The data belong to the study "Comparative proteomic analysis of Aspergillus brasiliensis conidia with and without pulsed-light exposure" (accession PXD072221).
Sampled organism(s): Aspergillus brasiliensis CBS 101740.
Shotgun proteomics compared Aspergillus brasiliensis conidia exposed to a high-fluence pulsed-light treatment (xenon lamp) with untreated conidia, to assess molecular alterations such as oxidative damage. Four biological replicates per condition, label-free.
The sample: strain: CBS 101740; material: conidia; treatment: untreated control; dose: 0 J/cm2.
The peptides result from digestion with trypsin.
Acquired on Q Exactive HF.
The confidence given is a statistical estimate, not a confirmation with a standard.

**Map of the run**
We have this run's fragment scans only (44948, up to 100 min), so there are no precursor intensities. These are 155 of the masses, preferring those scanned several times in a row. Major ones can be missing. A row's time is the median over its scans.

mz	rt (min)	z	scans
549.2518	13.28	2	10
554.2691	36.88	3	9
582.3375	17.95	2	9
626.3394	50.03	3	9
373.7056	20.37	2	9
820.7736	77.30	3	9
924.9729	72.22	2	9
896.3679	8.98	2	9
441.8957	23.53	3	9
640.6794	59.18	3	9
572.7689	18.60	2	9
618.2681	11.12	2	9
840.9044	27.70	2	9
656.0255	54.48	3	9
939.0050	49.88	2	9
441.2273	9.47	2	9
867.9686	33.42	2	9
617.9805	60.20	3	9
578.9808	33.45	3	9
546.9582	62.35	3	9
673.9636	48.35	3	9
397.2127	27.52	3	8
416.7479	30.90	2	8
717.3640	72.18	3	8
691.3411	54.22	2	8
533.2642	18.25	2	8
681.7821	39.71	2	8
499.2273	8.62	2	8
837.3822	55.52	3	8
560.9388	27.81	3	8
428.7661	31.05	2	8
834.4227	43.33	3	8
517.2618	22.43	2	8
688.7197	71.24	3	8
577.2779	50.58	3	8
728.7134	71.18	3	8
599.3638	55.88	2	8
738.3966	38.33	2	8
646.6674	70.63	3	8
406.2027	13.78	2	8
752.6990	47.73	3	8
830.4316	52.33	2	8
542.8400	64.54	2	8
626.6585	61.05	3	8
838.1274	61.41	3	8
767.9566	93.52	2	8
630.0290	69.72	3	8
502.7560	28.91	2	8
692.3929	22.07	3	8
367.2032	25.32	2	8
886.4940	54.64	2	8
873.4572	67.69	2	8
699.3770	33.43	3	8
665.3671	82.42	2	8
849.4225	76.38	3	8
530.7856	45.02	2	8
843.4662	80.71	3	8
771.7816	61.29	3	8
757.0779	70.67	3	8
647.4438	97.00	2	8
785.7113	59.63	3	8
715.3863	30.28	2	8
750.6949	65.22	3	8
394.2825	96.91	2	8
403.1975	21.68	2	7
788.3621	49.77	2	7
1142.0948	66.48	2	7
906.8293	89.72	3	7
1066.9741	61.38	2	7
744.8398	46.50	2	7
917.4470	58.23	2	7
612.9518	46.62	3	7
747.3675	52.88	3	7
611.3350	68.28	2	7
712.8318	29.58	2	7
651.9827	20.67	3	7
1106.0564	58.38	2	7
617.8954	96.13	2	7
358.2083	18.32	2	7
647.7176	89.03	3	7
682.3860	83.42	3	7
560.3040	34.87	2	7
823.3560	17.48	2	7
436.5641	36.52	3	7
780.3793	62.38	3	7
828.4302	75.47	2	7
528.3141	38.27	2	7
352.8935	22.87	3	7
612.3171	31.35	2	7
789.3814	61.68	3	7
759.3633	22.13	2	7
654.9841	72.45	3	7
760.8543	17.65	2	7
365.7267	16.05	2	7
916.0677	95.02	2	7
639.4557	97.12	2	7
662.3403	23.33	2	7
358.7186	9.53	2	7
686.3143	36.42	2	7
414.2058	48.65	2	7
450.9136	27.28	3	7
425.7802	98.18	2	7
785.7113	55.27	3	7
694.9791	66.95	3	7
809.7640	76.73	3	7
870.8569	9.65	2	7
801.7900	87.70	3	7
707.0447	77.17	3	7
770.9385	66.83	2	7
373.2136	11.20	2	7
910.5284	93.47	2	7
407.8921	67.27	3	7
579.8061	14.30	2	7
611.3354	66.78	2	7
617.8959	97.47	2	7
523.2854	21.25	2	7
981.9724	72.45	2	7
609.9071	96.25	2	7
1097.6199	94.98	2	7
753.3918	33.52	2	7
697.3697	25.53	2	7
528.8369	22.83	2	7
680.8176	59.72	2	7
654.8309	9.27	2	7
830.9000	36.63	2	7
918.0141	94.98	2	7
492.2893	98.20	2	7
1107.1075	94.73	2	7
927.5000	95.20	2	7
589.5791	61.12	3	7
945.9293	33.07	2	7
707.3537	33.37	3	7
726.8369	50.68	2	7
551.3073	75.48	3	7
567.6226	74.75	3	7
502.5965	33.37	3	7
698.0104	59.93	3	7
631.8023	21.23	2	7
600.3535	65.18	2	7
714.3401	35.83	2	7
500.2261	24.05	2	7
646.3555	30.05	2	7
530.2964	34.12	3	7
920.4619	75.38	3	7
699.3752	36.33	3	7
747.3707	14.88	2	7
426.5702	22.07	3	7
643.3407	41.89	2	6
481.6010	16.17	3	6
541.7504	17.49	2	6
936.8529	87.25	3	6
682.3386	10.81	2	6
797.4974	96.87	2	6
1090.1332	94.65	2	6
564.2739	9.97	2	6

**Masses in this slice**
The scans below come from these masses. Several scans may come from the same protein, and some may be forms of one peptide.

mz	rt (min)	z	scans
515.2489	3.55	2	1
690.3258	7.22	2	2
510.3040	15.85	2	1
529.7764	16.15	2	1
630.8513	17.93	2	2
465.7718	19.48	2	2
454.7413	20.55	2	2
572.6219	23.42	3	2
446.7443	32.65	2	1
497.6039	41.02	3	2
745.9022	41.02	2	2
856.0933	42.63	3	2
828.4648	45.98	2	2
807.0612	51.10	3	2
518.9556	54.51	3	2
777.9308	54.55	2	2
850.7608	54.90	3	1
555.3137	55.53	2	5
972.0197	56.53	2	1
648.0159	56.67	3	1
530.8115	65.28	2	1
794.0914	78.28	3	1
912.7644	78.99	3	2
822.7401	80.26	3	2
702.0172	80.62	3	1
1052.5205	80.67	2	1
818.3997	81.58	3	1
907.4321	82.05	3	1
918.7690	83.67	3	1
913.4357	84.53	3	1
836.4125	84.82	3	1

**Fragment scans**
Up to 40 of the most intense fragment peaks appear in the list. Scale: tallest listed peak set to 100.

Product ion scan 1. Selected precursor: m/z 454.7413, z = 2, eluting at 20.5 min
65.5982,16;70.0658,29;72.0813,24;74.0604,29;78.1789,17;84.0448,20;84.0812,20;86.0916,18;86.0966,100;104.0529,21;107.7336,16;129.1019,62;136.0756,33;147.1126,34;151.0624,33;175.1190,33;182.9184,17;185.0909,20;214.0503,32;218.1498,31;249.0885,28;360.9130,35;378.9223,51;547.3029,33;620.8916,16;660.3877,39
Interpreted peaks:
| m/z | ion |
|---|---|
| 147.1126 | y1 +K |
| 218.1498 | y2 +A |
| 547.3029 | y5 +ESL |
| 660.3877 | y6 +I |
| 249.0885 | b2 +TM[Oxidation] |
| 129.1019 | y1-H2O |
| 185.0909 | b2-CH4SO |
| 74.0604 | a1 |
| 84.0448 | imm(E-H2O) |
| 84.0812 | imm(K-NH3) |
| 86.0966 | imm(L/I) |
| 104.0529 | imm(M) |
Suggested sequence: TM[Oxidation]IESLAK
Est. probability: 0.98
Protein: Fatty acid synthase subunit alpha (ASPBRDRAFT_205359, A0A1L9UUG5)

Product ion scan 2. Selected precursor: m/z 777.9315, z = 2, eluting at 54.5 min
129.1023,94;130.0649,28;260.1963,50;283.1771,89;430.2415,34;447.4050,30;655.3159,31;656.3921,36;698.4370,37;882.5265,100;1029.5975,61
Interpreted peaks:
| m/z | ion |
|---|---|
| 260.1963 | y2 +IK |
| 698.4370 | y6 |
| 882.5265 | y8 +PS |
| 1029.5975 | y9 +F |
| 656.3921 | y12++ +PGK |
| 129.1023 | y1-H2O |
| 655.3159 | b6-H2O |
| 283.1771 | int(PGK) |
| 430.2415 | int(PGKF) |
Suggested sequence: ENPGKFPSPLLDIK
Est. probability: 0.90
Protein: Fatty acid synthase subunit alpha (ASPBRDRAFT_205359, A0A1L9UUG5)

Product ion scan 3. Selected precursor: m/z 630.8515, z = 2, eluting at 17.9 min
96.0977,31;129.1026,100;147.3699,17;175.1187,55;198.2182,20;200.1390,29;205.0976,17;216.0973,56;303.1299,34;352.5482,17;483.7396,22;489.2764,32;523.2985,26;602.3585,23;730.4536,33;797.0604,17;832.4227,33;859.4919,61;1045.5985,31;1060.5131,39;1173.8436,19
Interpreted peaks:
| m/z | ion |
|---|---|
| 175.1187 | y1 +R |
| 489.2764 | y4 +NSL |
| 602.3585 | y5 +I |
| 730.4536 | y6 +K |
| 859.4919 | y7 +E |
| 1045.5985 | y9 +SV |
| 523.2985 | y9++ |
| 216.0973 | b2 +TN |
| 303.1299 | b3 +S |
Suggested sequence: TNSVEKINSLR
Est. probability: 0.99
Protein: Pyruvate kinase (ASPBRDRAFT_29814, A0A1L9UMT3)

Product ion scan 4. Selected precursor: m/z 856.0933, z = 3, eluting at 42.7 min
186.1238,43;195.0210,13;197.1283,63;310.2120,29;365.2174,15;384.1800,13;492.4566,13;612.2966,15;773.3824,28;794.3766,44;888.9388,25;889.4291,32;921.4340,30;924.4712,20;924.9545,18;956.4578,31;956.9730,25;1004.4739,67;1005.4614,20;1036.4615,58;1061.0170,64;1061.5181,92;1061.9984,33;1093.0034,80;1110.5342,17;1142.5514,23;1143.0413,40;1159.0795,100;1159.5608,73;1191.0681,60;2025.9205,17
Interpreted peaks:
| m/z | ion |
|---|---|
| 956.4578 | y16++ |
| 1036.4615 | y17++ +C[Carbamidomethyl] |
| 1093.0034 | y18++ +I |
| 1142.5514 | y19++ +V |
| 1191.0681 | y20++ +P |
| 186.1238 | b2 +GK |
| 1004.4739 | y17-CH4SO++ |
| 1061.0170 | y18-CH4SO++ |
| 1159.0795 | y20-CH4SO++ |
| 365.2174 | b4-NH3 |
| 310.2120 | int(PVI) |
| 1061.5181 | y18-CH4SO++ isotope |
Suggested sequence: GKPVIC[Carbamidomethyl]ATQM[Oxidation]LESMTYNPRPTR
Est. probability: 0.30
Not ruled out: GKPVIC[Carbamidomethyl]ATQMLESM[Oxidation]TYNPRPTR, probability 0.25; none of these, probability 0.45
Positional isomers that this scan does not fully resolve.
Protein: Pyruvate kinase (ASPBRDRAFT_29814, A0A1L9UMT3), if the peptide is right

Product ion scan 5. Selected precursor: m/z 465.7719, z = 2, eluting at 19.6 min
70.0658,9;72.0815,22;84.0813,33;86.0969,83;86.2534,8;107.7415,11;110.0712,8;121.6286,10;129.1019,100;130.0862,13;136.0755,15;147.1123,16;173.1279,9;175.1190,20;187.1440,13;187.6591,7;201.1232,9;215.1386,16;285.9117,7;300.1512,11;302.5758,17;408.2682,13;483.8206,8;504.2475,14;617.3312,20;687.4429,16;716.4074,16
Interpreted peaks:
| m/z | ion |
|---|---|
| 175.1190 | y1 +R |
| 504.2475 | y4 +NNT |
| 617.3312 | y5 +I |
| 716.4074 | y6 +V |
| 215.1386 | b2 +LT |
| 187.1440 | a2 |
| 72.0815 | imm(V) |
| 86.0969 | imm(L/I) |
Suggested sequence: LTVINNTR
Est. probability: 0.80
Not ruled out: none of these, probability 0.20
Protein: AAA+ ATPase domain-containing protein (ASPBRDRAFT_123336, A0A1L9UMC4), if the peptide is right

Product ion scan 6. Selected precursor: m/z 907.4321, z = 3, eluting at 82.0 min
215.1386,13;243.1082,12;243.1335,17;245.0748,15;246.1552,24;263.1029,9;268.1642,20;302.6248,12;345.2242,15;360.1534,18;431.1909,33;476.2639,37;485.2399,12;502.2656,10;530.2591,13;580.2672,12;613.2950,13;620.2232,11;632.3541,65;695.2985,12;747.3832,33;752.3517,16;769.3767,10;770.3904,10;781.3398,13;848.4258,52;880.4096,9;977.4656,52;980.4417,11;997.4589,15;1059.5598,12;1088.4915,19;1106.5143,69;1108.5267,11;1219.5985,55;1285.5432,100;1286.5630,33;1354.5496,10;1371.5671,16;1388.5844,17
Interpreted peaks:
| m/z | ion |
|---|---|
| 246.1552 | y2 +AR |
| 345.2242 | y3 +V |
| 476.2639 | y4 +M |
| 632.3541 | y6 +GV |
| 747.3832 | y7 +D |
| 848.4258 | y8 +T |
| 977.4656 | y9 +E |
| 1106.5143 | y10 +E |
| 1219.5985 | y11 +L |
| 243.1335 | b2 +IE |
| 485.2399 | b4 +NQ |
| 613.2950 | b5 +Q |
| 769.3767 | b7 +GV |
| 997.4589 | b9 +NN |
| 1388.5844 | b12 +FDE |
| 1088.4915 | y10-H2O |
| 752.3517 | b7-NH3 |
| 980.4417 | b9-NH3 |
| 1371.5671 | b12-NH3 |
| 215.1386 | a2 |
| 243.1082 | int(NQ) |
| 245.0748 | int(DE) |
| 263.1029 | int(FD) |
Suggested sequence: IENQQGVNNFDEILEETDGVMVAR
Est. probability: 0.99
Protein: Pyruvate kinase (ASPBRDRAFT_29814, A0A1L9UMT3)

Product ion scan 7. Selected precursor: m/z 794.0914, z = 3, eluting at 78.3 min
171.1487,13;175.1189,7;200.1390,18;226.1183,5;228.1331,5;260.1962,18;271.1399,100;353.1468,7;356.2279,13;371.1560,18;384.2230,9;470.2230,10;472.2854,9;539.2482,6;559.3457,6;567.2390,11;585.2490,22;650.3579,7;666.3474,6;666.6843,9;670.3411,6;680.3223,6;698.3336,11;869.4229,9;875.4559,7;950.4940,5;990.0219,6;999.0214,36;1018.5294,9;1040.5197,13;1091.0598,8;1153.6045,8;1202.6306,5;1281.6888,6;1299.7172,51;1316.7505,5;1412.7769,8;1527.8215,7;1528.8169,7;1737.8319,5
Interpreted peaks:
| m/z | ion |
|---|---|
| 260.1962 | y2 +LK |
| 559.3457 | y5 +IAD |
| 1018.5294 | y9 |
| 1299.7172 | y12 +PAL |
| 650.3579 | y12++ |
| 1412.7769 | y13 +L |
| 1527.8215 | y14 +D |
| 950.4940 | y18++ |
| 999.0214 | y19++ +P |
| 271.1399 | b3 +GVN |
| 384.2230 | b4 +L |
| 1281.6888 | y12-H2O |
| 990.0219 | y19-H2O++ |
| 1153.6045 | y22-NH3++ |
| 356.2279 | a4 |
| 200.1390 | int(NL-CO) |
| 228.1331 | int(NL) |
| 371.1560 | int(PGTD) |
| 470.2230 | int(PGTDV) |
| 585.2490 | int(PGTDVD) |
| 1528.8169 | y14 isotope |
Suggested sequence: GVNLPGTDVDLPALSEKDIADLK
Est. probability: 0.90
Protein: Pyruvate kinase (ASPBRDRAFT_29814, A0A1L9UMT3)

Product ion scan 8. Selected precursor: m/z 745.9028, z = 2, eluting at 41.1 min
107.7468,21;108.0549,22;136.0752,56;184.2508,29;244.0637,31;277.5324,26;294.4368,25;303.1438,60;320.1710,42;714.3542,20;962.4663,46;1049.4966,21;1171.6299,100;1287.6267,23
Interpreted peaks:
| m/z | ion |
|---|---|
| 1171.6299 | y10 |
| 320.1710 | b2 +YR |
| 303.1438 | b2-NH3 |
| 136.0752 | imm(Y) |
Suggested sequence: YRPVC[Carbamidomethyl]PIVMVTR
Est. probability: 0.60
Not ruled out: none of these, probability 0.40
Protein: Pyruvate kinase (ASPBRDRAFT_29814, A0A1L9UMT3), if the peptide is right

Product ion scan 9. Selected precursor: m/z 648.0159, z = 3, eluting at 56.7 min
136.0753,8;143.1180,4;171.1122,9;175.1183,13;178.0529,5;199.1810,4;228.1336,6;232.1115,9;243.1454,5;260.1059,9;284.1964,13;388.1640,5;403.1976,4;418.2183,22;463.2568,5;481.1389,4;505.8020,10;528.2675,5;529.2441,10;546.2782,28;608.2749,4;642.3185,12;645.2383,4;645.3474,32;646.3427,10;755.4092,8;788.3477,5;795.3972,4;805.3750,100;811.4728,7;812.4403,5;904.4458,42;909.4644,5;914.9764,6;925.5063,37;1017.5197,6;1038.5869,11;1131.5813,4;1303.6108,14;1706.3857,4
Interpreted peaks:
| m/z | ion |
|---|---|
| 175.1183 | y1 +R |
| 418.2183 | y3 +GW |
| 546.2782 | y4 +Q |
| 645.3474 | y5 +V |
| 805.3750 | y6 +C[Carbamidomethyl] |
| 403.1976 | y6++ |
| 904.4458 | y7 +V |
| 1017.5197 | y8 +I |
| 1131.5813 | y9 +N |
| 1303.6108 | y11 +GD |
| 914.9764 | y16++ |
| 171.1122 | b2 +LG |
| 284.1964 | b3 +I |
| 811.4728 | b8 |
| 925.5063 | b9 +N |
| 463.2568 | b9++ |
| 1038.5869 | b10 +I |
| 528.2675 | y4-H2O |
| 529.2441 | y4-NH3 |
| 788.3477 | y6-NH3 |
| 143.1180 | a2 |
| 228.1336 | int(IN) |
| 232.1115 | int(VC[Carbamidomethyl]-CO) |
| 243.1454 | int(NK) |
| 260.1059 | int(VC[Carbamidomethyl]) |
| 388.1640 | int(C[Carbamidomethyl]VQ) |
Suggested sequence: LGIINKGDNIVC[Carbamidomethyl]VQGWR
Est. probability: 0.99
Protein: Pyruvate kinase (ASPBRDRAFT_29814, A0A1L9UMT3)

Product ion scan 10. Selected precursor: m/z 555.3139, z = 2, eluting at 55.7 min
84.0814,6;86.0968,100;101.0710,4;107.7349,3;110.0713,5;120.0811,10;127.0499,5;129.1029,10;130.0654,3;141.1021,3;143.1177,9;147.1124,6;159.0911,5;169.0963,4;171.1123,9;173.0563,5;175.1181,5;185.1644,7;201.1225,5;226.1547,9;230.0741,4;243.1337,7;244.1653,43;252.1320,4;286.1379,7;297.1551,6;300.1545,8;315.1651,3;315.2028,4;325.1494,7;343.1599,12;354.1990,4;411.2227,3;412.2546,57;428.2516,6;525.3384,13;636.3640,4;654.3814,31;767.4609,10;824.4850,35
Interpreted peaks:
| m/z | ion |
|---|---|
| 147.1124 | y1 +K |
| 244.1653 | y2 +P |
| 315.2028 | y3 +A |
| 412.2546 | y4 +P |
| 525.3384 | y5 +I |
| 654.3814 | y6 +E |
| 767.4609 | y7 +I |
| 824.4850 | y8 +G |
| 173.0563 | b2 +GD |
| 286.1379 | b3 +L |
| 343.1599 | b4 +G |
| 129.1029 | y1-H2O |
| 226.1547 | y2-H2O |
| 636.3640 | y6-H2O |
| 325.1494 | b4-H2O |
| 315.1651 | a4 |
| 141.1021 | int(PA-CO) |
| 143.1177 | int(LG-CO) |
| 169.0963 | int(PA) |
| 171.1123 | int(LG) |
| 243.1337 | int(IE) |
| 300.1545 | int(GIE) |
| 411.2227 | int(EIPA) |
| 84.0814 | imm(K-NH3) |
| 86.0968 | imm(L/I) |
Suggested sequence: GDLGIEIPAPK
Est. probability: 0.99
Protein: Pyruvate kinase (ASPBRDRAFT_29814, A0A1L9UMT3)

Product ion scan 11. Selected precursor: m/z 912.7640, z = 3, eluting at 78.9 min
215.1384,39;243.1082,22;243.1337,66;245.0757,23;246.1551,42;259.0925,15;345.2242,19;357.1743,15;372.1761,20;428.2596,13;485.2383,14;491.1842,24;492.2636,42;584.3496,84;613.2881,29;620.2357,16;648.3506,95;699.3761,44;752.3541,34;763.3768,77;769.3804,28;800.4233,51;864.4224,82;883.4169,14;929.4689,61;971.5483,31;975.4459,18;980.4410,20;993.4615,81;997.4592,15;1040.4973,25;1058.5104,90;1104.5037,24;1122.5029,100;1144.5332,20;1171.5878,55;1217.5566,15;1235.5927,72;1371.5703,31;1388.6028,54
Against scan 6, this peptide measures about 16.00 Da heavier. The peaks in common include that scan's b2, b4, b5, b7, b9, b12, y2 and y3. Moved by the same mass: scan 6's y4 to 492.2636, y6 to 648.3506, y7 to 763.3768, y8 to 864.4224, y9 to 993.4615.
Interpreted peaks:
| m/z | ion |
|---|---|
| 246.1551 | y2 +AR |
| 345.2242 | y3 +V |
| 492.2636 | y4 +M[Oxidation] |
| 648.3506 | y6 +GV |
| 763.3768 | y7 +D |
| 864.4224 | y8 +T |
| 993.4615 | y9 +E |
| 1122.5029 | y10 +E |
| 1235.5927 | y11 +L |
| 243.1337 | b2 +IE |
| 357.1743 | b3 +N |
| 485.2383 | b4 +Q |
| 613.2881 | b5 +Q |
| 769.3804 | b7 +GV |
| 883.4169 | b8 +N |
| 997.4592 | b9 +N |
| 1144.5332 | b10 +F |
| 1388.6028 | b12 +DE |
| 428.2596 | y4-CH4SO |
| 584.3496 | y6-CH4SO |
| 699.3761 | y7-CH4SO |
| 800.4233 | y8-CH4SO |
| 929.4689 | y9-CH4SO |
| 975.4459 | y9-H2O |
| 1058.5104 | y10-CH4SO |
| 1104.5037 | y10-H2O |
| 1171.5878 | y11-CH4SO |
| 752.3541 | b7-NH3 |
| 980.4410 | b9-NH3 |
| 1371.5703 | b12-NH3 |
| 215.1384 | a2 |
| 243.1082 | int(NQ) |
| 245.0757 | int(DE) |
| 259.0925 | int(EE) |
| 372.1761 | int(LEE) |
| 491.1842 | int(NNFD) |
Suggested sequence: IENQQGVNNFDEILEETDGVM[Oxidation]VAR
Est. probability: 0.99
Protein: Pyruvate kinase (ASPBRDRAFT_29814, A0A1L9UMT3)

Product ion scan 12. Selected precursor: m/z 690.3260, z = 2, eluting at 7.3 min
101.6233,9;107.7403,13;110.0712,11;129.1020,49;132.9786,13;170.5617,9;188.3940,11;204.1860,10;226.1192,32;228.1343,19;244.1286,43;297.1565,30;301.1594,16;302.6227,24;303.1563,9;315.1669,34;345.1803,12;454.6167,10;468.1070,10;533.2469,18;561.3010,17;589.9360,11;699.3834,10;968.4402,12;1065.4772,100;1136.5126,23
Interpreted peaks:
| m/z | ion |
|---|---|
| 561.3010 | y5 |
| 968.4402 | y8 +YED |
| 1065.4772 | y9 +P |
| 533.2469 | y9++ |
| 1136.5126 | y10 +A |
| 244.1286 | b2 +DK |
| 315.1669 | b3 +A |
| 129.1020 | y1-H2O |
| 345.1803 | y3-NH3 |
| 226.1192 | b2-H2O |
| 297.1565 | b3-H2O |
Suggested sequence: DKAPYEDAQQSK
Est. probability: 0.90
Protein: Fatty acid synthase subunit alpha (ASPBRDRAFT_205359, A0A1L9UUG5)

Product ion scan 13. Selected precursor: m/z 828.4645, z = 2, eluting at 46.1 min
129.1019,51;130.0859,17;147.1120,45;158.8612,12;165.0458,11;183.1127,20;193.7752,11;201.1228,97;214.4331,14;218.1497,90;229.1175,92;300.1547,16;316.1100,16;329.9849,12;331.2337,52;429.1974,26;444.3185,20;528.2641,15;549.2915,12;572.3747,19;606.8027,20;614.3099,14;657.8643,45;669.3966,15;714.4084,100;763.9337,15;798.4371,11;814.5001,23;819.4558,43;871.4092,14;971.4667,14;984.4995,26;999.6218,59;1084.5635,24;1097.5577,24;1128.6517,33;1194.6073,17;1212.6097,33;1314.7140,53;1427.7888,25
Interpreted peaks:
| m/z | ion |
|---|---|
| 147.1120 | y1 +K |
| 218.1497 | y2 +A |
| 331.2337 | y3 +I |
| 444.3185 | y4 +I |
| 572.3747 | y5 +Q |
| 814.5001 | y7 +EI |
| 999.6218 | y9 +GK |
| 1128.6517 | y10 +E |
| 1314.7140 | y12 +GE |
| 657.8643 | y12++ |
| 1427.7888 | y13 +L |
| 714.4084 | y13++ |
| 763.9337 | y14++ +V |
| 229.1175 | b2 +EV |
| 528.2641 | b5 +LGE |
| 971.4667 | b9 |
| 1084.5635 | b10 +I |
| 1212.6097 | b11 +Q |
| 606.8027 | b11++ |
| 129.1019 | y1-H2O |
| 130.0859 | y1-NH3 |
| 1194.6073 | b11-H2O |
| 201.1228 | a2 |
| 819.4558 | precursor-H2O++ |
| 300.1547 | int(LGE) |
| 316.1100 | int(GEE) |
| 429.1974 | int(LGEE) |
Suggested sequence: EVLGEEGKEIQIIAK
Est. probability: 0.99
Protein: Pyruvate kinase (ASPBRDRAFT_29814, A0A1L9UMT3)

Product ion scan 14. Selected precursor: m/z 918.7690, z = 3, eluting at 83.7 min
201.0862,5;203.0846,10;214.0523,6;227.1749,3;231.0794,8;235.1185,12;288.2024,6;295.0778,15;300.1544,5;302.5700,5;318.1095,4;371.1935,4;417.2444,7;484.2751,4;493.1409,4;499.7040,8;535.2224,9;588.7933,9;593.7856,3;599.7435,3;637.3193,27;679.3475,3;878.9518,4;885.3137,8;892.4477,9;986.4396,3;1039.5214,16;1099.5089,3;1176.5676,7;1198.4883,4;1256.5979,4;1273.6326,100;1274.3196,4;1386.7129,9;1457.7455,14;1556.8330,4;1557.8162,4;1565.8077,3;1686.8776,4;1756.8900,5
Interpreted peaks:
| m/z | ion |
|---|---|
| 288.2024 | y2 +LR |
| 417.2444 | y3 +E |
| 679.3475 | y5 +FD |
| 892.4477 | y7 +NV |
| 1039.5214 | y8 +F |
| 1176.5676 | y9 +H |
| 588.7933 | y9++ |
| 1273.6326 | y10 +P |
| 637.3193 | y10++ |
| 1386.7129 | y11 +I |
| 1457.7455 | y12 +A |
| 1556.8330 | y13 +V |
| 1756.8900 | y15 +AE |
| 878.9518 | y15++ |
| 295.0778 | b2 +M[Oxidation]M[Oxidation] |
| 885.3137 | b7 |
| 1198.4883 | b10 +LAE |
| 1256.5979 | y10-NH3 |
| 231.0794 | b2-CH4SO |
| 318.1095 | b3-CH4SO |
| 493.1409 | b4-H2O |
| 201.0862 | int(AE) |
| 227.1749 | int(LL) |
| 235.1185 | int(PH) |
| 300.1544 | int(AEV) |
| 371.1935 | int(AEVA) |
Suggested sequence: M[Oxidation]M[Oxidation]SETC[Carbamidomethyl]LLAEVAIPHFNVFDELR
Est. probability: 0.99
Protein: Pyruvate kinase (ASPBRDRAFT_29814, A0A1L9UMT3)

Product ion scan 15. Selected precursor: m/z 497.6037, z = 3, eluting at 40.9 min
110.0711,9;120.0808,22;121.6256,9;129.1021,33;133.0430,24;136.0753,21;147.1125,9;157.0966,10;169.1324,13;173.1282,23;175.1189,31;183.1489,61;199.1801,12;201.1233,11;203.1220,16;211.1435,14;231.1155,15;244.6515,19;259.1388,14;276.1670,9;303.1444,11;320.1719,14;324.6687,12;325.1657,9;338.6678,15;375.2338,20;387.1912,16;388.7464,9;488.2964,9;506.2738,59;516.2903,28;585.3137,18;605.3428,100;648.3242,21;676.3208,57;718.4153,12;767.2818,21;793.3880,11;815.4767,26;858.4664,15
Interpreted peaks:
| m/z | ion |
|---|---|
| 175.1189 | y1 +R |
| 276.1670 | y2 +T |
| 375.2338 | y3 +V |
| 506.2738 | y4 +M |
| 605.3428 | y5 +V |
| 718.4153 | y6 +I |
| 815.4767 | y7 +P |
| 320.1719 | b2 +YR |
| 516.2903 | b4 +PV |
| 676.3208 | b5 +C[Carbamidomethyl] |
| 338.6678 | b5++ |
| 387.1912 | b6++ +P |
| 259.1388 | y2-NH3 |
| 303.1444 | b2-NH3 |
| 488.2964 | a4 |
| 648.3242 | a5 |
| 173.1282 | int(VT-CO) |
| 183.1489 | int(PI-CO) |
| 201.1233 | int(VT) |
| 203.1220 | int(VM-CO) |
| 211.1435 | int(PI) |
| 231.1155 | int(VM) |
| 133.0430 | imm(C(cam)) |
| 136.0753 | imm(Y) |
Suggested sequence: YRPVC[Carbamidomethyl]PIVMVTR
Est. probability: 0.99
Protein: Pyruvate kinase (ASPBRDRAFT_29814, A0A1L9UMT3)

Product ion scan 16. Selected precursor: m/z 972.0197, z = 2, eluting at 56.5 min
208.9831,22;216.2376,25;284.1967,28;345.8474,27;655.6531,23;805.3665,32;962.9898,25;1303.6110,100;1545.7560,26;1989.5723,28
Interpreted peaks:
| m/z | ion |
|---|---|
| 805.3665 | y6 |
| 1303.6110 | y11 |
| 1545.7560 | y13 +NK |
| 284.1967 | b3 +LGI |
| 962.9898 | precursor-NH3++ |
Suggested sequence: LGIINKGDNIVC[Carbamidomethyl]VQGWR with an M+1 precursor
Est. probability: 0.90
Protein: Pyruvate kinase (ASPBRDRAFT_29814, A0A1L9UMT3)

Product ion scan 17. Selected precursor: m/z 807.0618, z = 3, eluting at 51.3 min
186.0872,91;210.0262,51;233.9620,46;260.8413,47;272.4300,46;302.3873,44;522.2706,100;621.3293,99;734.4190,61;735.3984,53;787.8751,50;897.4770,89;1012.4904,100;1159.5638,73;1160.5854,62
Interpreted peaks:
| m/z | ion |
|---|---|
| 522.2706 | y4 |
| 621.3293 | y5 +V |
| 734.4190 | y6 +I |
| 897.4770 | y7 +Y |
| 1012.4904 | y8 +D |
| 1159.5638 | y9 +F |
| 186.0872 | b2 +NA |
Suggested sequence: NADNVDKVM[Oxidation]EKFDYIVYPSR
Est. probability: 0.90
Protein: Fatty acid synthase subunit alpha (ASPBRDRAFT_205359, A0A1L9UUG5)

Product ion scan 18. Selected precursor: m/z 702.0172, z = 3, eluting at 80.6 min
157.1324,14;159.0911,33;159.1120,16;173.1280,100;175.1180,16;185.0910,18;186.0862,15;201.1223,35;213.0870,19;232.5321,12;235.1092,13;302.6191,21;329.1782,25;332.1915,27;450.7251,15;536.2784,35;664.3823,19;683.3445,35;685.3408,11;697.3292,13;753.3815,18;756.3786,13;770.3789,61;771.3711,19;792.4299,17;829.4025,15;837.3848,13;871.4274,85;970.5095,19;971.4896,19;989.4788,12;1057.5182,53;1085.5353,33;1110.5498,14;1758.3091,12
Interpreted peaks:
| m/z | ion |
|---|---|
| 332.1915 | y3 +GQK |
| 536.2784 | y5 +GF |
| 683.3445 | y6 +F |
| 770.3789 | y7 +S |
| 871.4274 | y8 +T |
| 970.5095 | y9 +V |
| 1057.5182 | y10 +S |
| 201.1223 | b2 +SI |
| 329.1782 | b3 +Q |
| 829.4025 | b8 |
| 173.1280 | a2 |
| 186.0862 | int(NA) |
Suggested sequence: SIQTDGINAFSVTSFGFGQK
Est. probability: 0.99
Protein: Fatty acid synthase subunit alpha (ASPBRDRAFT_205359, A0A1L9UUG5)

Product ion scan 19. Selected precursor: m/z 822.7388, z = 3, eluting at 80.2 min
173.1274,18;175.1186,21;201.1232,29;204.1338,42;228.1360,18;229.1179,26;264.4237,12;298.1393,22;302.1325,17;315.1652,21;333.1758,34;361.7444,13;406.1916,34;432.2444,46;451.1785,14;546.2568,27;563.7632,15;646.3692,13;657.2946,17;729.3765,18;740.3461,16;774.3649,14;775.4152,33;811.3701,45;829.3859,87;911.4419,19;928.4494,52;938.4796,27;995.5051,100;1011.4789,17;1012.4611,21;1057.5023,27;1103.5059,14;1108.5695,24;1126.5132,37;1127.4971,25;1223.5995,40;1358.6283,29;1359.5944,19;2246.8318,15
Interpreted peaks:
| m/z | ion |
|---|---|
| 204.1338 | y2 +GK |
| 333.1758 | y3 +E |
| 432.2444 | y4 +V |
| 646.3692 | y6 +TI |
| 775.4152 | y7 +E |
| 938.4796 | y8 +Y |
| 995.5051 | y9 +G |
| 1108.5695 | y10 +I |
| 1223.5995 | y11 +D |
| 657.2946 | b7 |
| 829.3859 | b9 +TA |
| 928.4494 | b10 +V |
| 1057.5023 | b11 +E |
| 1358.6283 | b14 +SVD |
| 315.1652 | y3-H2O |
| 1012.4611 | y19-NH3++ |
| 740.3461 | b8-H2O |
| 811.3701 | b9-H2O |
| 1126.5132 | b12-H2O |
| 201.1232 | int(VE-CO) |
| 229.1179 | int(VE) |
| 302.1325 | int(SVD) |
| 451.1785 | int(GYET) |
Suggested sequence: TPVGAC[Carbamidomethyl]ATAVESVDIGYETIVEGK
Est. probability: 0.98
Protein: Fatty acid synthase subunit alpha (ASPBRDRAFT_205359, A0A1L9UUG5)

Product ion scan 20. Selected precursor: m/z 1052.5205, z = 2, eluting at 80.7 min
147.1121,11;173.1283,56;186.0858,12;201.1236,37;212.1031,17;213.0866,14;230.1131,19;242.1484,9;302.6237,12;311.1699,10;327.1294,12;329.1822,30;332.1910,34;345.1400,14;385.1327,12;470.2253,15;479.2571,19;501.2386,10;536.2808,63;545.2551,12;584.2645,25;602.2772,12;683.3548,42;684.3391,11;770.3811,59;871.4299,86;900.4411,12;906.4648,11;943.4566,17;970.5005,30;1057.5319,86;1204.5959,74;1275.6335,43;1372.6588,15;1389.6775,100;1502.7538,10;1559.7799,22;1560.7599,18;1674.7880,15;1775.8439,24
Same neutral mass as scan 18, in a different charge state and at about the same time. Recurring here: that scan's b3, y3, y5, y6, y7, y8, y9 and y10.
Interpreted peaks:
| m/z | ion |
|---|---|
| 147.1121 | y1 +K |
| 332.1910 | y3 +GQ |
| 479.2571 | y4 +F |
| 536.2808 | y5 +G |
| 683.3548 | y6 +F |
| 770.3811 | y7 +S |
| 871.4299 | y8 +T |
| 970.5005 | y9 +V |
| 1057.5319 | y10 +S |
| 1204.5959 | y11 +F |
| 1275.6335 | y12 +A |
| 1389.6775 | y13 +N |
| 1502.7538 | y14 +I |
| 1559.7799 | y15 +G |
| 1674.7880 | y16 +D |
| 1775.8439 | y17 +T |
| 201.1236 | b2 +SI |
| 329.1822 | b3 +Q |
| 545.2551 | b5 +TD |
| 602.2772 | b6 +G |
| 900.4411 | b9 +INA |
| 1372.6588 | y13-NH3 |
| 943.4566 | y18-H2O++ |
| 311.1699 | b3-H2O |
| 584.2645 | b6-H2O |
| 173.1283 | a2 |
| 186.0858 | int(NA) |
| 212.1031 | int(QT-H2O) |
| 230.1131 | int(QT) |
| 242.1484 | int(IQ) |
| 327.1294 | int(QTD-H2O) |
| 345.1400 | int(QTD) |
Suggested sequence: SIQTDGINAFSVTSFGFGQK
Est. probability: 0.99
Protein: Fatty acid synthase subunit alpha (ASPBRDRAFT_205359, A0A1L9UUG5)

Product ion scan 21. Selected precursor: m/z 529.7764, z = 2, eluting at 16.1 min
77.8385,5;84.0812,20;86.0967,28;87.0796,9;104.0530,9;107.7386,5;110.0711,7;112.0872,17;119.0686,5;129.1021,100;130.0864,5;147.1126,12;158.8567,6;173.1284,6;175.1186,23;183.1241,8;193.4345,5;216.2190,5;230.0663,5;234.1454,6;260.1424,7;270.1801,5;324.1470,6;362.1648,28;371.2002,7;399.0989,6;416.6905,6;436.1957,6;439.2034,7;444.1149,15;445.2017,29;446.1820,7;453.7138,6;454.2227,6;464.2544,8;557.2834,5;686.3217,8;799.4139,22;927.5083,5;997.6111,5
Interpreted peaks:
| m/z | ion |
|---|---|
| 147.1126 | y1 +K |
| 234.1454 | y2 +S |
| 371.2002 | y3 +H |
| 557.2834 | y4 +W |
| 686.3217 | y5 +E |
| 799.4139 | y6 +L |
| 927.5083 | y7 +K |
| 464.2544 | y7++ |
| 260.1424 | b2 +MK |
| 129.1021 | y1-H2O |
| 130.0864 | y1-NH3 |
| 84.0812 | imm(K-NH3) |
| 86.0967 | imm(L/I) |
| 104.0530 | imm(M) |
| 110.0711 | imm(H) |
Suggested sequence: MKLEWHSK
Est. probability: 0.99
Protein: Pyruvate kinase (ASPBRDRAFT_29814, A0A1L9UMT3)

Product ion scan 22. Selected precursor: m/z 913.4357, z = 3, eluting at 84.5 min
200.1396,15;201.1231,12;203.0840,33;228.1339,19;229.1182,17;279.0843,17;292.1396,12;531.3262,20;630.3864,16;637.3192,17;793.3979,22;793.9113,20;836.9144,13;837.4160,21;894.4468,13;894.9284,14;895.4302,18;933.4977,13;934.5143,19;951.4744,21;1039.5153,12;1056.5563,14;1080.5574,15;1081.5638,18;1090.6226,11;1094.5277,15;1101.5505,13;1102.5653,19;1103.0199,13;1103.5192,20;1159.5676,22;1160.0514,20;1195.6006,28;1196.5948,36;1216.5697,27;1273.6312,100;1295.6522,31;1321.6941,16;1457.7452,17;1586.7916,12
Interpreted peaks:
| m/z | ion |
|---|---|
| 1039.5153 | y8 |
| 1273.6312 | y10 +PH |
| 637.3192 | y10++ |
| 1457.7452 | y12 +AI |
| 279.0843 | b2 +MM[Oxidation] |
| 1159.5676 | y9-NH3 |
Suggested sequence: MM[Oxidation]SETC[Carbamidomethyl]LLAEVAIPHFNVFDELR
Est. probability: 0.35
Not ruled out: M[Oxidation]MSETC[Carbamidomethyl]LLAEVAIPHFNVFDELR, probability 0.25; none of these, probability 0.40
Positional isomers that this scan does not fully resolve.
Protein: Pyruvate kinase (ASPBRDRAFT_29814, A0A1L9UMT3), if the peptide is right

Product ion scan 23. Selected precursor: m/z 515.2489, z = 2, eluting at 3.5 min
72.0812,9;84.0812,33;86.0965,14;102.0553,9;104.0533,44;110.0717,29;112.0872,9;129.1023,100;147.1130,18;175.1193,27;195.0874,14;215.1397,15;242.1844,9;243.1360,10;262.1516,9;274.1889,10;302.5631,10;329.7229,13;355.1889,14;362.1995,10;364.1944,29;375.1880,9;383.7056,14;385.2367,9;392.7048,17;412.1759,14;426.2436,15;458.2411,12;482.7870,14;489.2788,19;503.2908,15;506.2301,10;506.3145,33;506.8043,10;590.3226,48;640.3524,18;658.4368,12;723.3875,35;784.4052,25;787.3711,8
Interpreted peaks:
| m/z | ion |
|---|---|
| 175.1193 | y1 +R |
| 274.1889 | y2 +V |
| 489.2788 | y4 +NT |
| 590.3226 | y5 +T |
| 364.1944 | y6++ +H |
| 784.4052 | y7 +G |
| 392.7048 | y7++ |
| 355.1889 | y6-H2O++ |
| 383.7056 | y7-H2O++ |
| 72.0812 | imm(V) |
| 104.0533 | imm(M) |
| 110.0717 | imm(H) |
| 112.0872 | imm(R-NH3) |
Suggested sequence: GGMGHTNTVR
Est. probability: 0.99
Protein: Pyruvate kinase (ASPBRDRAFT_29814, A0A1L9UMT3)

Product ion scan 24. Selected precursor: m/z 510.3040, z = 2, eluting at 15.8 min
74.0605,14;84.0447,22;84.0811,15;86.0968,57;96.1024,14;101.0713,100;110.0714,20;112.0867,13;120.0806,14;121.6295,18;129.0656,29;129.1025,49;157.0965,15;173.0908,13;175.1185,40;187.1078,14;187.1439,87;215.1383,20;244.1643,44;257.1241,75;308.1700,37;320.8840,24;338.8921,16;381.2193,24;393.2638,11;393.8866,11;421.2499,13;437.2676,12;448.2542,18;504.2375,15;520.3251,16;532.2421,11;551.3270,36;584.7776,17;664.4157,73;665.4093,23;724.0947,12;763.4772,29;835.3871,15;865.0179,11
Interpreted peaks:
| m/z | ion |
|---|---|
| 244.1643 | y2 +PK |
| 381.2193 | y3 +H |
| 551.3270 | y5 +GI |
| 664.4157 | y6 +I |
| 763.4772 | y7 +V |
| 129.0656 | b2 +GA |
| 257.1241 | b3 +Q |
| 129.1025 | y1-H2O |
| 101.0713 | a2 |
| 308.1700 | int(GIH) |
| 84.0447 | imm(Q-NH3) |
| 84.0811 | imm(K-NH3) |
| 86.0968 | imm(L/I) |
| 110.0714 | imm(H) |
Suggested sequence: GAQVIGIHPK
Est. probability: 0.99
Protein: Fatty acid synthase subunit alpha (ASPBRDRAFT_205359, A0A1L9UUG5)

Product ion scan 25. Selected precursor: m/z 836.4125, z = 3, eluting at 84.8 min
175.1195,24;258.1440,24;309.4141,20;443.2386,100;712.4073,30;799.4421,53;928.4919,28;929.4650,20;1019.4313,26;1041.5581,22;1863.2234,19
Interpreted peaks:
| m/z | ion |
|---|---|
| 175.1195 | y1 +R |
| 443.2386 | y4 +PGN |
| 712.4073 | y7 +GLV |
| 799.4421 | y8 +S |
| 928.4919 | y9 +E |
| 1041.5581 | y10 +L |
| 258.1440 | int(SGL) |
Suggested sequence: GAAGAWMFNGC[Carbamidomethyl]LQVLESGLVPGNR with an M+3 precursor
Est. probability: 0.65
Not ruled out: GAAGAWMFN[Deamidated]GC[Carbamidomethyl]LQVLESGLVPGNR with an M+2 precursor, probability 0.20
A deamidated peptide is hard to tell from a heavier isotope of the unmodified one.
Protein: Fatty acid synthase subunit alpha (ASPBRDRAFT_205359, A0A1L9UUG5)

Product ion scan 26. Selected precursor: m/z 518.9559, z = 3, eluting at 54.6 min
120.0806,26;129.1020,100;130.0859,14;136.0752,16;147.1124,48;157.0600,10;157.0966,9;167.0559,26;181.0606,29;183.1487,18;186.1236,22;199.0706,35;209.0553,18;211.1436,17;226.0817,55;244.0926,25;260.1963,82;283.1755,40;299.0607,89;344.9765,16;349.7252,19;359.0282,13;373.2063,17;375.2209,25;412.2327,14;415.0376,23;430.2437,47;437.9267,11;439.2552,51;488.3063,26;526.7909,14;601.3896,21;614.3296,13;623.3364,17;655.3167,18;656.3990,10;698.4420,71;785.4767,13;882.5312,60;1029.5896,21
The same neutral mass as scan 2, at another charge and at about the same time. The peaks in common include that scan's y2, y6, y8 and y9.
Interpreted peaks:
| m/z | ion |
|---|---|
| 147.1124 | y1 +K |
| 260.1963 | y2 +I |
| 375.2209 | y3 +D |
| 488.3063 | y4 +L |
| 601.3896 | y5 +L |
| 698.4420 | y6 +P |
| 349.7252 | y6++ |
| 785.4767 | y7 +S |
| 882.5312 | y8 +P |
| 1029.5896 | y9 +F |
| 437.9267 | y12+++ +PGK |
| 244.0926 | b2 +EN |
| 129.1020 | y1-H2O |
| 130.0859 | y1-NH3 |
| 226.0817 | b2-H2O |
| 655.3167 | b6-H2O |
| 183.1487 | int(PL-CO) |
| 186.1236 | int(GK) |
| 211.1436 | int(PL) |
| 283.1755 | int(PGK) |
| 430.2437 | int(PGKF) |
| 439.2552 | int(PLLD) |
| 614.3296 | int(PGKFPS) |
| 623.3364 | int(PSPLLD) |
| 120.0806 | imm(F) |
Suggested sequence: ENPGKFPSPLLDIK
Est. probability: 0.99
Protein: Fatty acid synthase subunit alpha (ASPBRDRAFT_205359, A0A1L9UUG5)

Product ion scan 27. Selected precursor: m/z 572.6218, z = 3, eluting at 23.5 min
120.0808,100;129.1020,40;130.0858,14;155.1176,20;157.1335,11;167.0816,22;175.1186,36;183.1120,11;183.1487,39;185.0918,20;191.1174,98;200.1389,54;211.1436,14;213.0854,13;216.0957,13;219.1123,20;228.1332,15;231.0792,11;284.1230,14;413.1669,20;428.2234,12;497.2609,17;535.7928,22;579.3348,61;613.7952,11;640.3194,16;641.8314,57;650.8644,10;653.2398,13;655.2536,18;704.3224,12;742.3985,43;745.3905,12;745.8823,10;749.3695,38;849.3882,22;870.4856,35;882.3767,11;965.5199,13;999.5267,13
Interpreted peaks:
| m/z | ion |
|---|---|
| 175.1186 | y1 +R |
| 579.3348 | y5 |
| 742.3985 | y6 +Y |
| 870.4856 | y7 +K |
| 999.5267 | y8 +E |
| 535.7928 | y9++ +A |
| 641.8314 | y11++ +PD |
| 749.3695 | y14++ +SGA |
| 219.1123 | b2 +AF |
| 191.1174 | a2 |
| 185.0918 | int(PD-CO) |
| 213.0854 | int(PD) |
| 216.0957 | int(SGA) |
| 284.1230 | int(APD) |
| 413.1669 | int(PDAE) |
| 704.3224 | int(PDAEKY) |
| 120.0808 | imm(F) |
Suggested sequence: AFSGAPDAEKYPHVAR
Est. probability: 0.99
Protein: Elongation factor 1-beta (ASPBRDRAFT_120976, A0A1L9UQJ0)

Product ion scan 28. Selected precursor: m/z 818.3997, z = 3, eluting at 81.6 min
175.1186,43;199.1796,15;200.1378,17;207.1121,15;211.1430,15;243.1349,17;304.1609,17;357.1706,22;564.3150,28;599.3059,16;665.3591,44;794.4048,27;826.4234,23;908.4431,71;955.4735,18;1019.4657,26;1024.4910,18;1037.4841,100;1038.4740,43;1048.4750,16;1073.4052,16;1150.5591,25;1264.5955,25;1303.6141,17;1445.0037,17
Interpreted peaks:
| m/z | ion |
|---|---|
| 175.1186 | y1 +R |
| 304.1609 | y2 +E |
| 564.3150 | y4 +FI |
| 665.3591 | y5 +T |
| 794.4048 | y6 +E |
| 908.4431 | y7 +N |
| 1037.4841 | y8 +E |
| 1150.5591 | y9 +I |
| 1264.5955 | y10 +N |
| 599.3059 | b6 |
| 826.4234 | b8 +NI |
| 955.4735 | b9 +E |
| 1303.6141 | b12 +SFN |
| 1019.4657 | y8-H2O |
| 1024.4910 | b10-H2O |
| 243.1349 | int(IE) |
Suggested sequence: VGVDVENIESFNIENETFIER
Est. probability: 0.99
Protein: Fatty acid synthase subunit alpha (ASPBRDRAFT_205359, A0A1L9UUG5)

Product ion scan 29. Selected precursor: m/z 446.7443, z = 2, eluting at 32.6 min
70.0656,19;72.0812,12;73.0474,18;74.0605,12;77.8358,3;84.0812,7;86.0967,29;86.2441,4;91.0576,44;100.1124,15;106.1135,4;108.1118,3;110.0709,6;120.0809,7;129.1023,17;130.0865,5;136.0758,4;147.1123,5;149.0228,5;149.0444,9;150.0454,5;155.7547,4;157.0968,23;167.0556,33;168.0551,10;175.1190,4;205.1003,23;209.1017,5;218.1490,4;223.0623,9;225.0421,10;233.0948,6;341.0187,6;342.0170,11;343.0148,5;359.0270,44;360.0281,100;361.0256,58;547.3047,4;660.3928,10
Compared with scan 1, the neutral mass is about 15.99 Da lighter. Shared peaks include scan 1's y1, y2, y5 and y6. Shifted by that mass: scan 1's b2 to 233.0948.
Interpreted peaks:
| m/z | ion |
|---|---|
| 147.1123 | y1 +K |
| 218.1490 | y2 +A |
| 547.3047 | y5 +ESL |
| 660.3928 | y6 +I |
| 233.0948 | b2 +TM |
| 129.1023 | y1-H2O |
| 130.0865 | y1-NH3 |
| 74.0605 | a1 |
| 205.1003 | a2 |
| 84.0812 | imm(K-NH3) |
| 86.0967 | imm(L/I) |
Suggested sequence: TMIESLAK
Est. probability: 0.95
Protein: Fatty acid synthase subunit alpha (ASPBRDRAFT_205359, A0A1L9UUG5)

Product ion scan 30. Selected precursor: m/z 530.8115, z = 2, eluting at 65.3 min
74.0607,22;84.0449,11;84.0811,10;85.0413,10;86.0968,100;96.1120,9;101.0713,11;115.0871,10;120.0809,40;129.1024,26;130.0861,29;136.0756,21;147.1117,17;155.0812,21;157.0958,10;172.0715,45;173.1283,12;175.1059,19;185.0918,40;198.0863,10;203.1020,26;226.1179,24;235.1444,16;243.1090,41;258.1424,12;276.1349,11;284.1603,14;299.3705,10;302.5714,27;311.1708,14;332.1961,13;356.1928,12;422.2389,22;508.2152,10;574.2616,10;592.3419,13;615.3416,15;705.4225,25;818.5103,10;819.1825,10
Interpreted peaks:
| m/z | ion |
|---|---|
| 147.1117 | y1 +K |
| 422.2389 | y3 +FQ |
| 592.3419 | y5 +GI |
| 705.4225 | y6 +L |
| 818.5103 | y7 +L |
| 172.0715 | b2 +GN |
| 243.1090 | b3 +A |
| 356.1928 | b4 +L |
| 129.1024 | y1-H2O |
| 130.0861 | y1-NH3 |
| 258.1424 | y2-NH3 |
| 276.1349 | int(FQ) |
| 84.0449 | imm(Q-NH3) |
| 84.0811 | imm(K-NH3) |
| 86.0968 | imm(L/I) |
| 101.0713 | imm(Q) |
| 120.0809 | imm(F) |
Suggested sequence: GNALLGIFQK
Est. probability: 0.99
Protein: Fatty acid synthase subunit alpha (ASPBRDRAFT_205359, A0A1L9UUG5)

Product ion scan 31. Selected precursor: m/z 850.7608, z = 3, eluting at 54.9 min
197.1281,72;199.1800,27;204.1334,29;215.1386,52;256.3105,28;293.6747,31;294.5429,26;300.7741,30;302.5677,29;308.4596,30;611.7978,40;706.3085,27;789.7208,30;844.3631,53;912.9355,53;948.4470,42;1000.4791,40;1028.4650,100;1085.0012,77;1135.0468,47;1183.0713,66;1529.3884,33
Interpreted peaks:
| m/z | ion |
|---|---|
| 611.7978 | y10++ |
| 912.9355 | y15++ |
| 948.4470 | y16++ +A |
| 1028.4650 | y17++ +C[Carbamidomethyl] |
| 1085.0012 | y18++ +I |
| 1183.0713 | y20++ +PV |
Suggested sequence: GKPVIC[Carbamidomethyl]ATQMLESMTYNPRPTR
Est. probability: 0.90
Protein: Pyruvate kinase (ASPBRDRAFT_29814, A0A1L9UMT3)

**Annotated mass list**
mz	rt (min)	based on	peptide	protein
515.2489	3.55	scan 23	GGMGHTNTVR	Pyruvate kinase (A0A1L9UMT3)
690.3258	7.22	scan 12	DKAPYEDAQQSK	Fatty acid synthase subunit alpha (A0A1L9UUG5)
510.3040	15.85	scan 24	GAQVIGIHPK	Fatty acid synthase subunit alpha (A0A1L9UUG5)
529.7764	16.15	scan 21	MKLEWHSK	Pyruvate kinase (A0A1L9UMT3)
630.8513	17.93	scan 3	TNSVEKINSLR	Pyruvate kinase (A0A1L9UMT3)
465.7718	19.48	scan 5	LTVINNTR (uncertain)	AAA+ ATPase domain-containing protein (A0A1L9UMC4), if the peptide is right
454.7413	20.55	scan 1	TM[Oxidation]IESLAK	Fatty acid synthase subunit alpha (A0A1L9UUG5)
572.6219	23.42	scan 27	AFSGAPDAEKYPHVAR	Elongation factor 1-beta (A0A1L9UQJ0)
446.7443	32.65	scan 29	TMIESLAK	Fatty acid synthase subunit alpha (A0A1L9UUG5)
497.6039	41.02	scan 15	YRPVC[Carbamidomethyl]PIVMVTR	Pyruvate kinase (A0A1L9UMT3)
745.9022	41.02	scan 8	YRPVC[Carbamidomethyl]PIVMVTR (uncertain)	Pyruvate kinase (A0A1L9UMT3), if the peptide is right
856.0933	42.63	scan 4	GKPVIC[Carbamidomethyl]ATQM[Oxidation]LESMTYNPRPTR (only a guess)	Pyruvate kinase (A0A1L9UMT3), if the peptide is right
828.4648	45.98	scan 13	EVLGEEGKEIQIIAK	Pyruvate kinase (A0A1L9UMT3)
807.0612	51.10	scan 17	NADNVDKVM[Oxidation]EKFDYIVYPSR	Fatty acid synthase subunit alpha (A0A1L9UUG5)
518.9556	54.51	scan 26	ENPGKFPSPLLDIK	Fatty acid synthase subunit alpha (A0A1L9UUG5)
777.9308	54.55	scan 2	ENPGKFPSPLLDIK	Fatty acid synthase subunit alpha (A0A1L9UUG5)
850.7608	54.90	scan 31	GKPVIC[Carbamidomethyl]ATQMLESMTYNPRPTR	Pyruvate kinase (A0A1L9UMT3)
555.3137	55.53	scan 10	GDLGIEIPAPK	Pyruvate kinase (A0A1L9UMT3)
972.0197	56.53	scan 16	LGIINKGDNIVC[Carbamidomethyl]VQGWR with an M+1 precursor	Pyruvate kinase (A0A1L9UMT3)
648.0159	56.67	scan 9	LGIINKGDNIVC[Carbamidomethyl]VQGWR	Pyruvate kinase (A0A1L9UMT3)
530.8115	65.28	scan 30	GNALLGIFQK	Fatty acid synthase subunit alpha (A0A1L9UUG5)
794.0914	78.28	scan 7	GVNLPGTDVDLPALSEKDIADLK	Pyruvate kinase (A0A1L9UMT3)
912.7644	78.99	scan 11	IENQQGVNNFDEILEETDGVM[Oxidation]VAR	Pyruvate kinase (A0A1L9UMT3)
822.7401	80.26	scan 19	TPVGAC[Carbamidomethyl]ATAVESVDIGYETIVEGK	Fatty acid synthase subunit alpha (A0A1L9UUG5)
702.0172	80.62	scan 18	SIQTDGINAFSVTSFGFGQK	Fatty acid synthase subunit alpha (A0A1L9UUG5)
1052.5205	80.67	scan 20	SIQTDGINAFSVTSFGFGQK	Fatty acid synthase subunit alpha (A0A1L9UUG5)
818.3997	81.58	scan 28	VGVDVENIESFNIENETFIER	Fatty acid synthase subunit alpha (A0A1L9UUG5)
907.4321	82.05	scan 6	IENQQGVNNFDEILEETDGVMVAR	Pyruvate kinase (A0A1L9UMT3)
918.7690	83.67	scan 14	M[Oxidation]M[Oxidation]SETC[Carbamidomethyl]LLAEVAIPHFNVFDELR	Pyruvate kinase (A0A1L9UMT3)
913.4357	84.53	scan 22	MM[Oxidation]SETC[Carbamidomethyl]LLAEVAIPHFNVFDELR (only a guess)	Pyruvate kinase (A0A1L9UMT3), if the peptide is right
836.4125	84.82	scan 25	GAAGAWMFNGC[Carbamidomethyl]LQVLESGLVPGNR with an M+3 precursor (uncertain)	Fatty acid synthase subunit alpha (A0A1L9UUG5)

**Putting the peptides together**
- Scans 1, 2, 12, 17, 18, 19, 20, 24, 25, 26, 28, 29 and 30: 10 peptides of Fatty acid synthase subunit alpha (ASPBRDRAFT_205359, A0A1L9UUG5). These scans cover residues 1275-1298, 1406-1419, 1548-1557, 1565-1638, 1681-1692, 1729-1736 and 1745-1765 of its 1862 residues.
- Scans 3, 6, 7, 9, 10, 11, 13, 14, 15, 16, 21, 23 and 31: 11 peptides of Pyruvate kinase (ASPBRDRAFT_29814, A0A1L9UMT3). These scans cover residues 14-21, 45-55, 192-214, 240-289, 305-326, 361-383, 428-439 and 488-514 of its 526 residues. Scans 4, 8 and 22 may belong here too.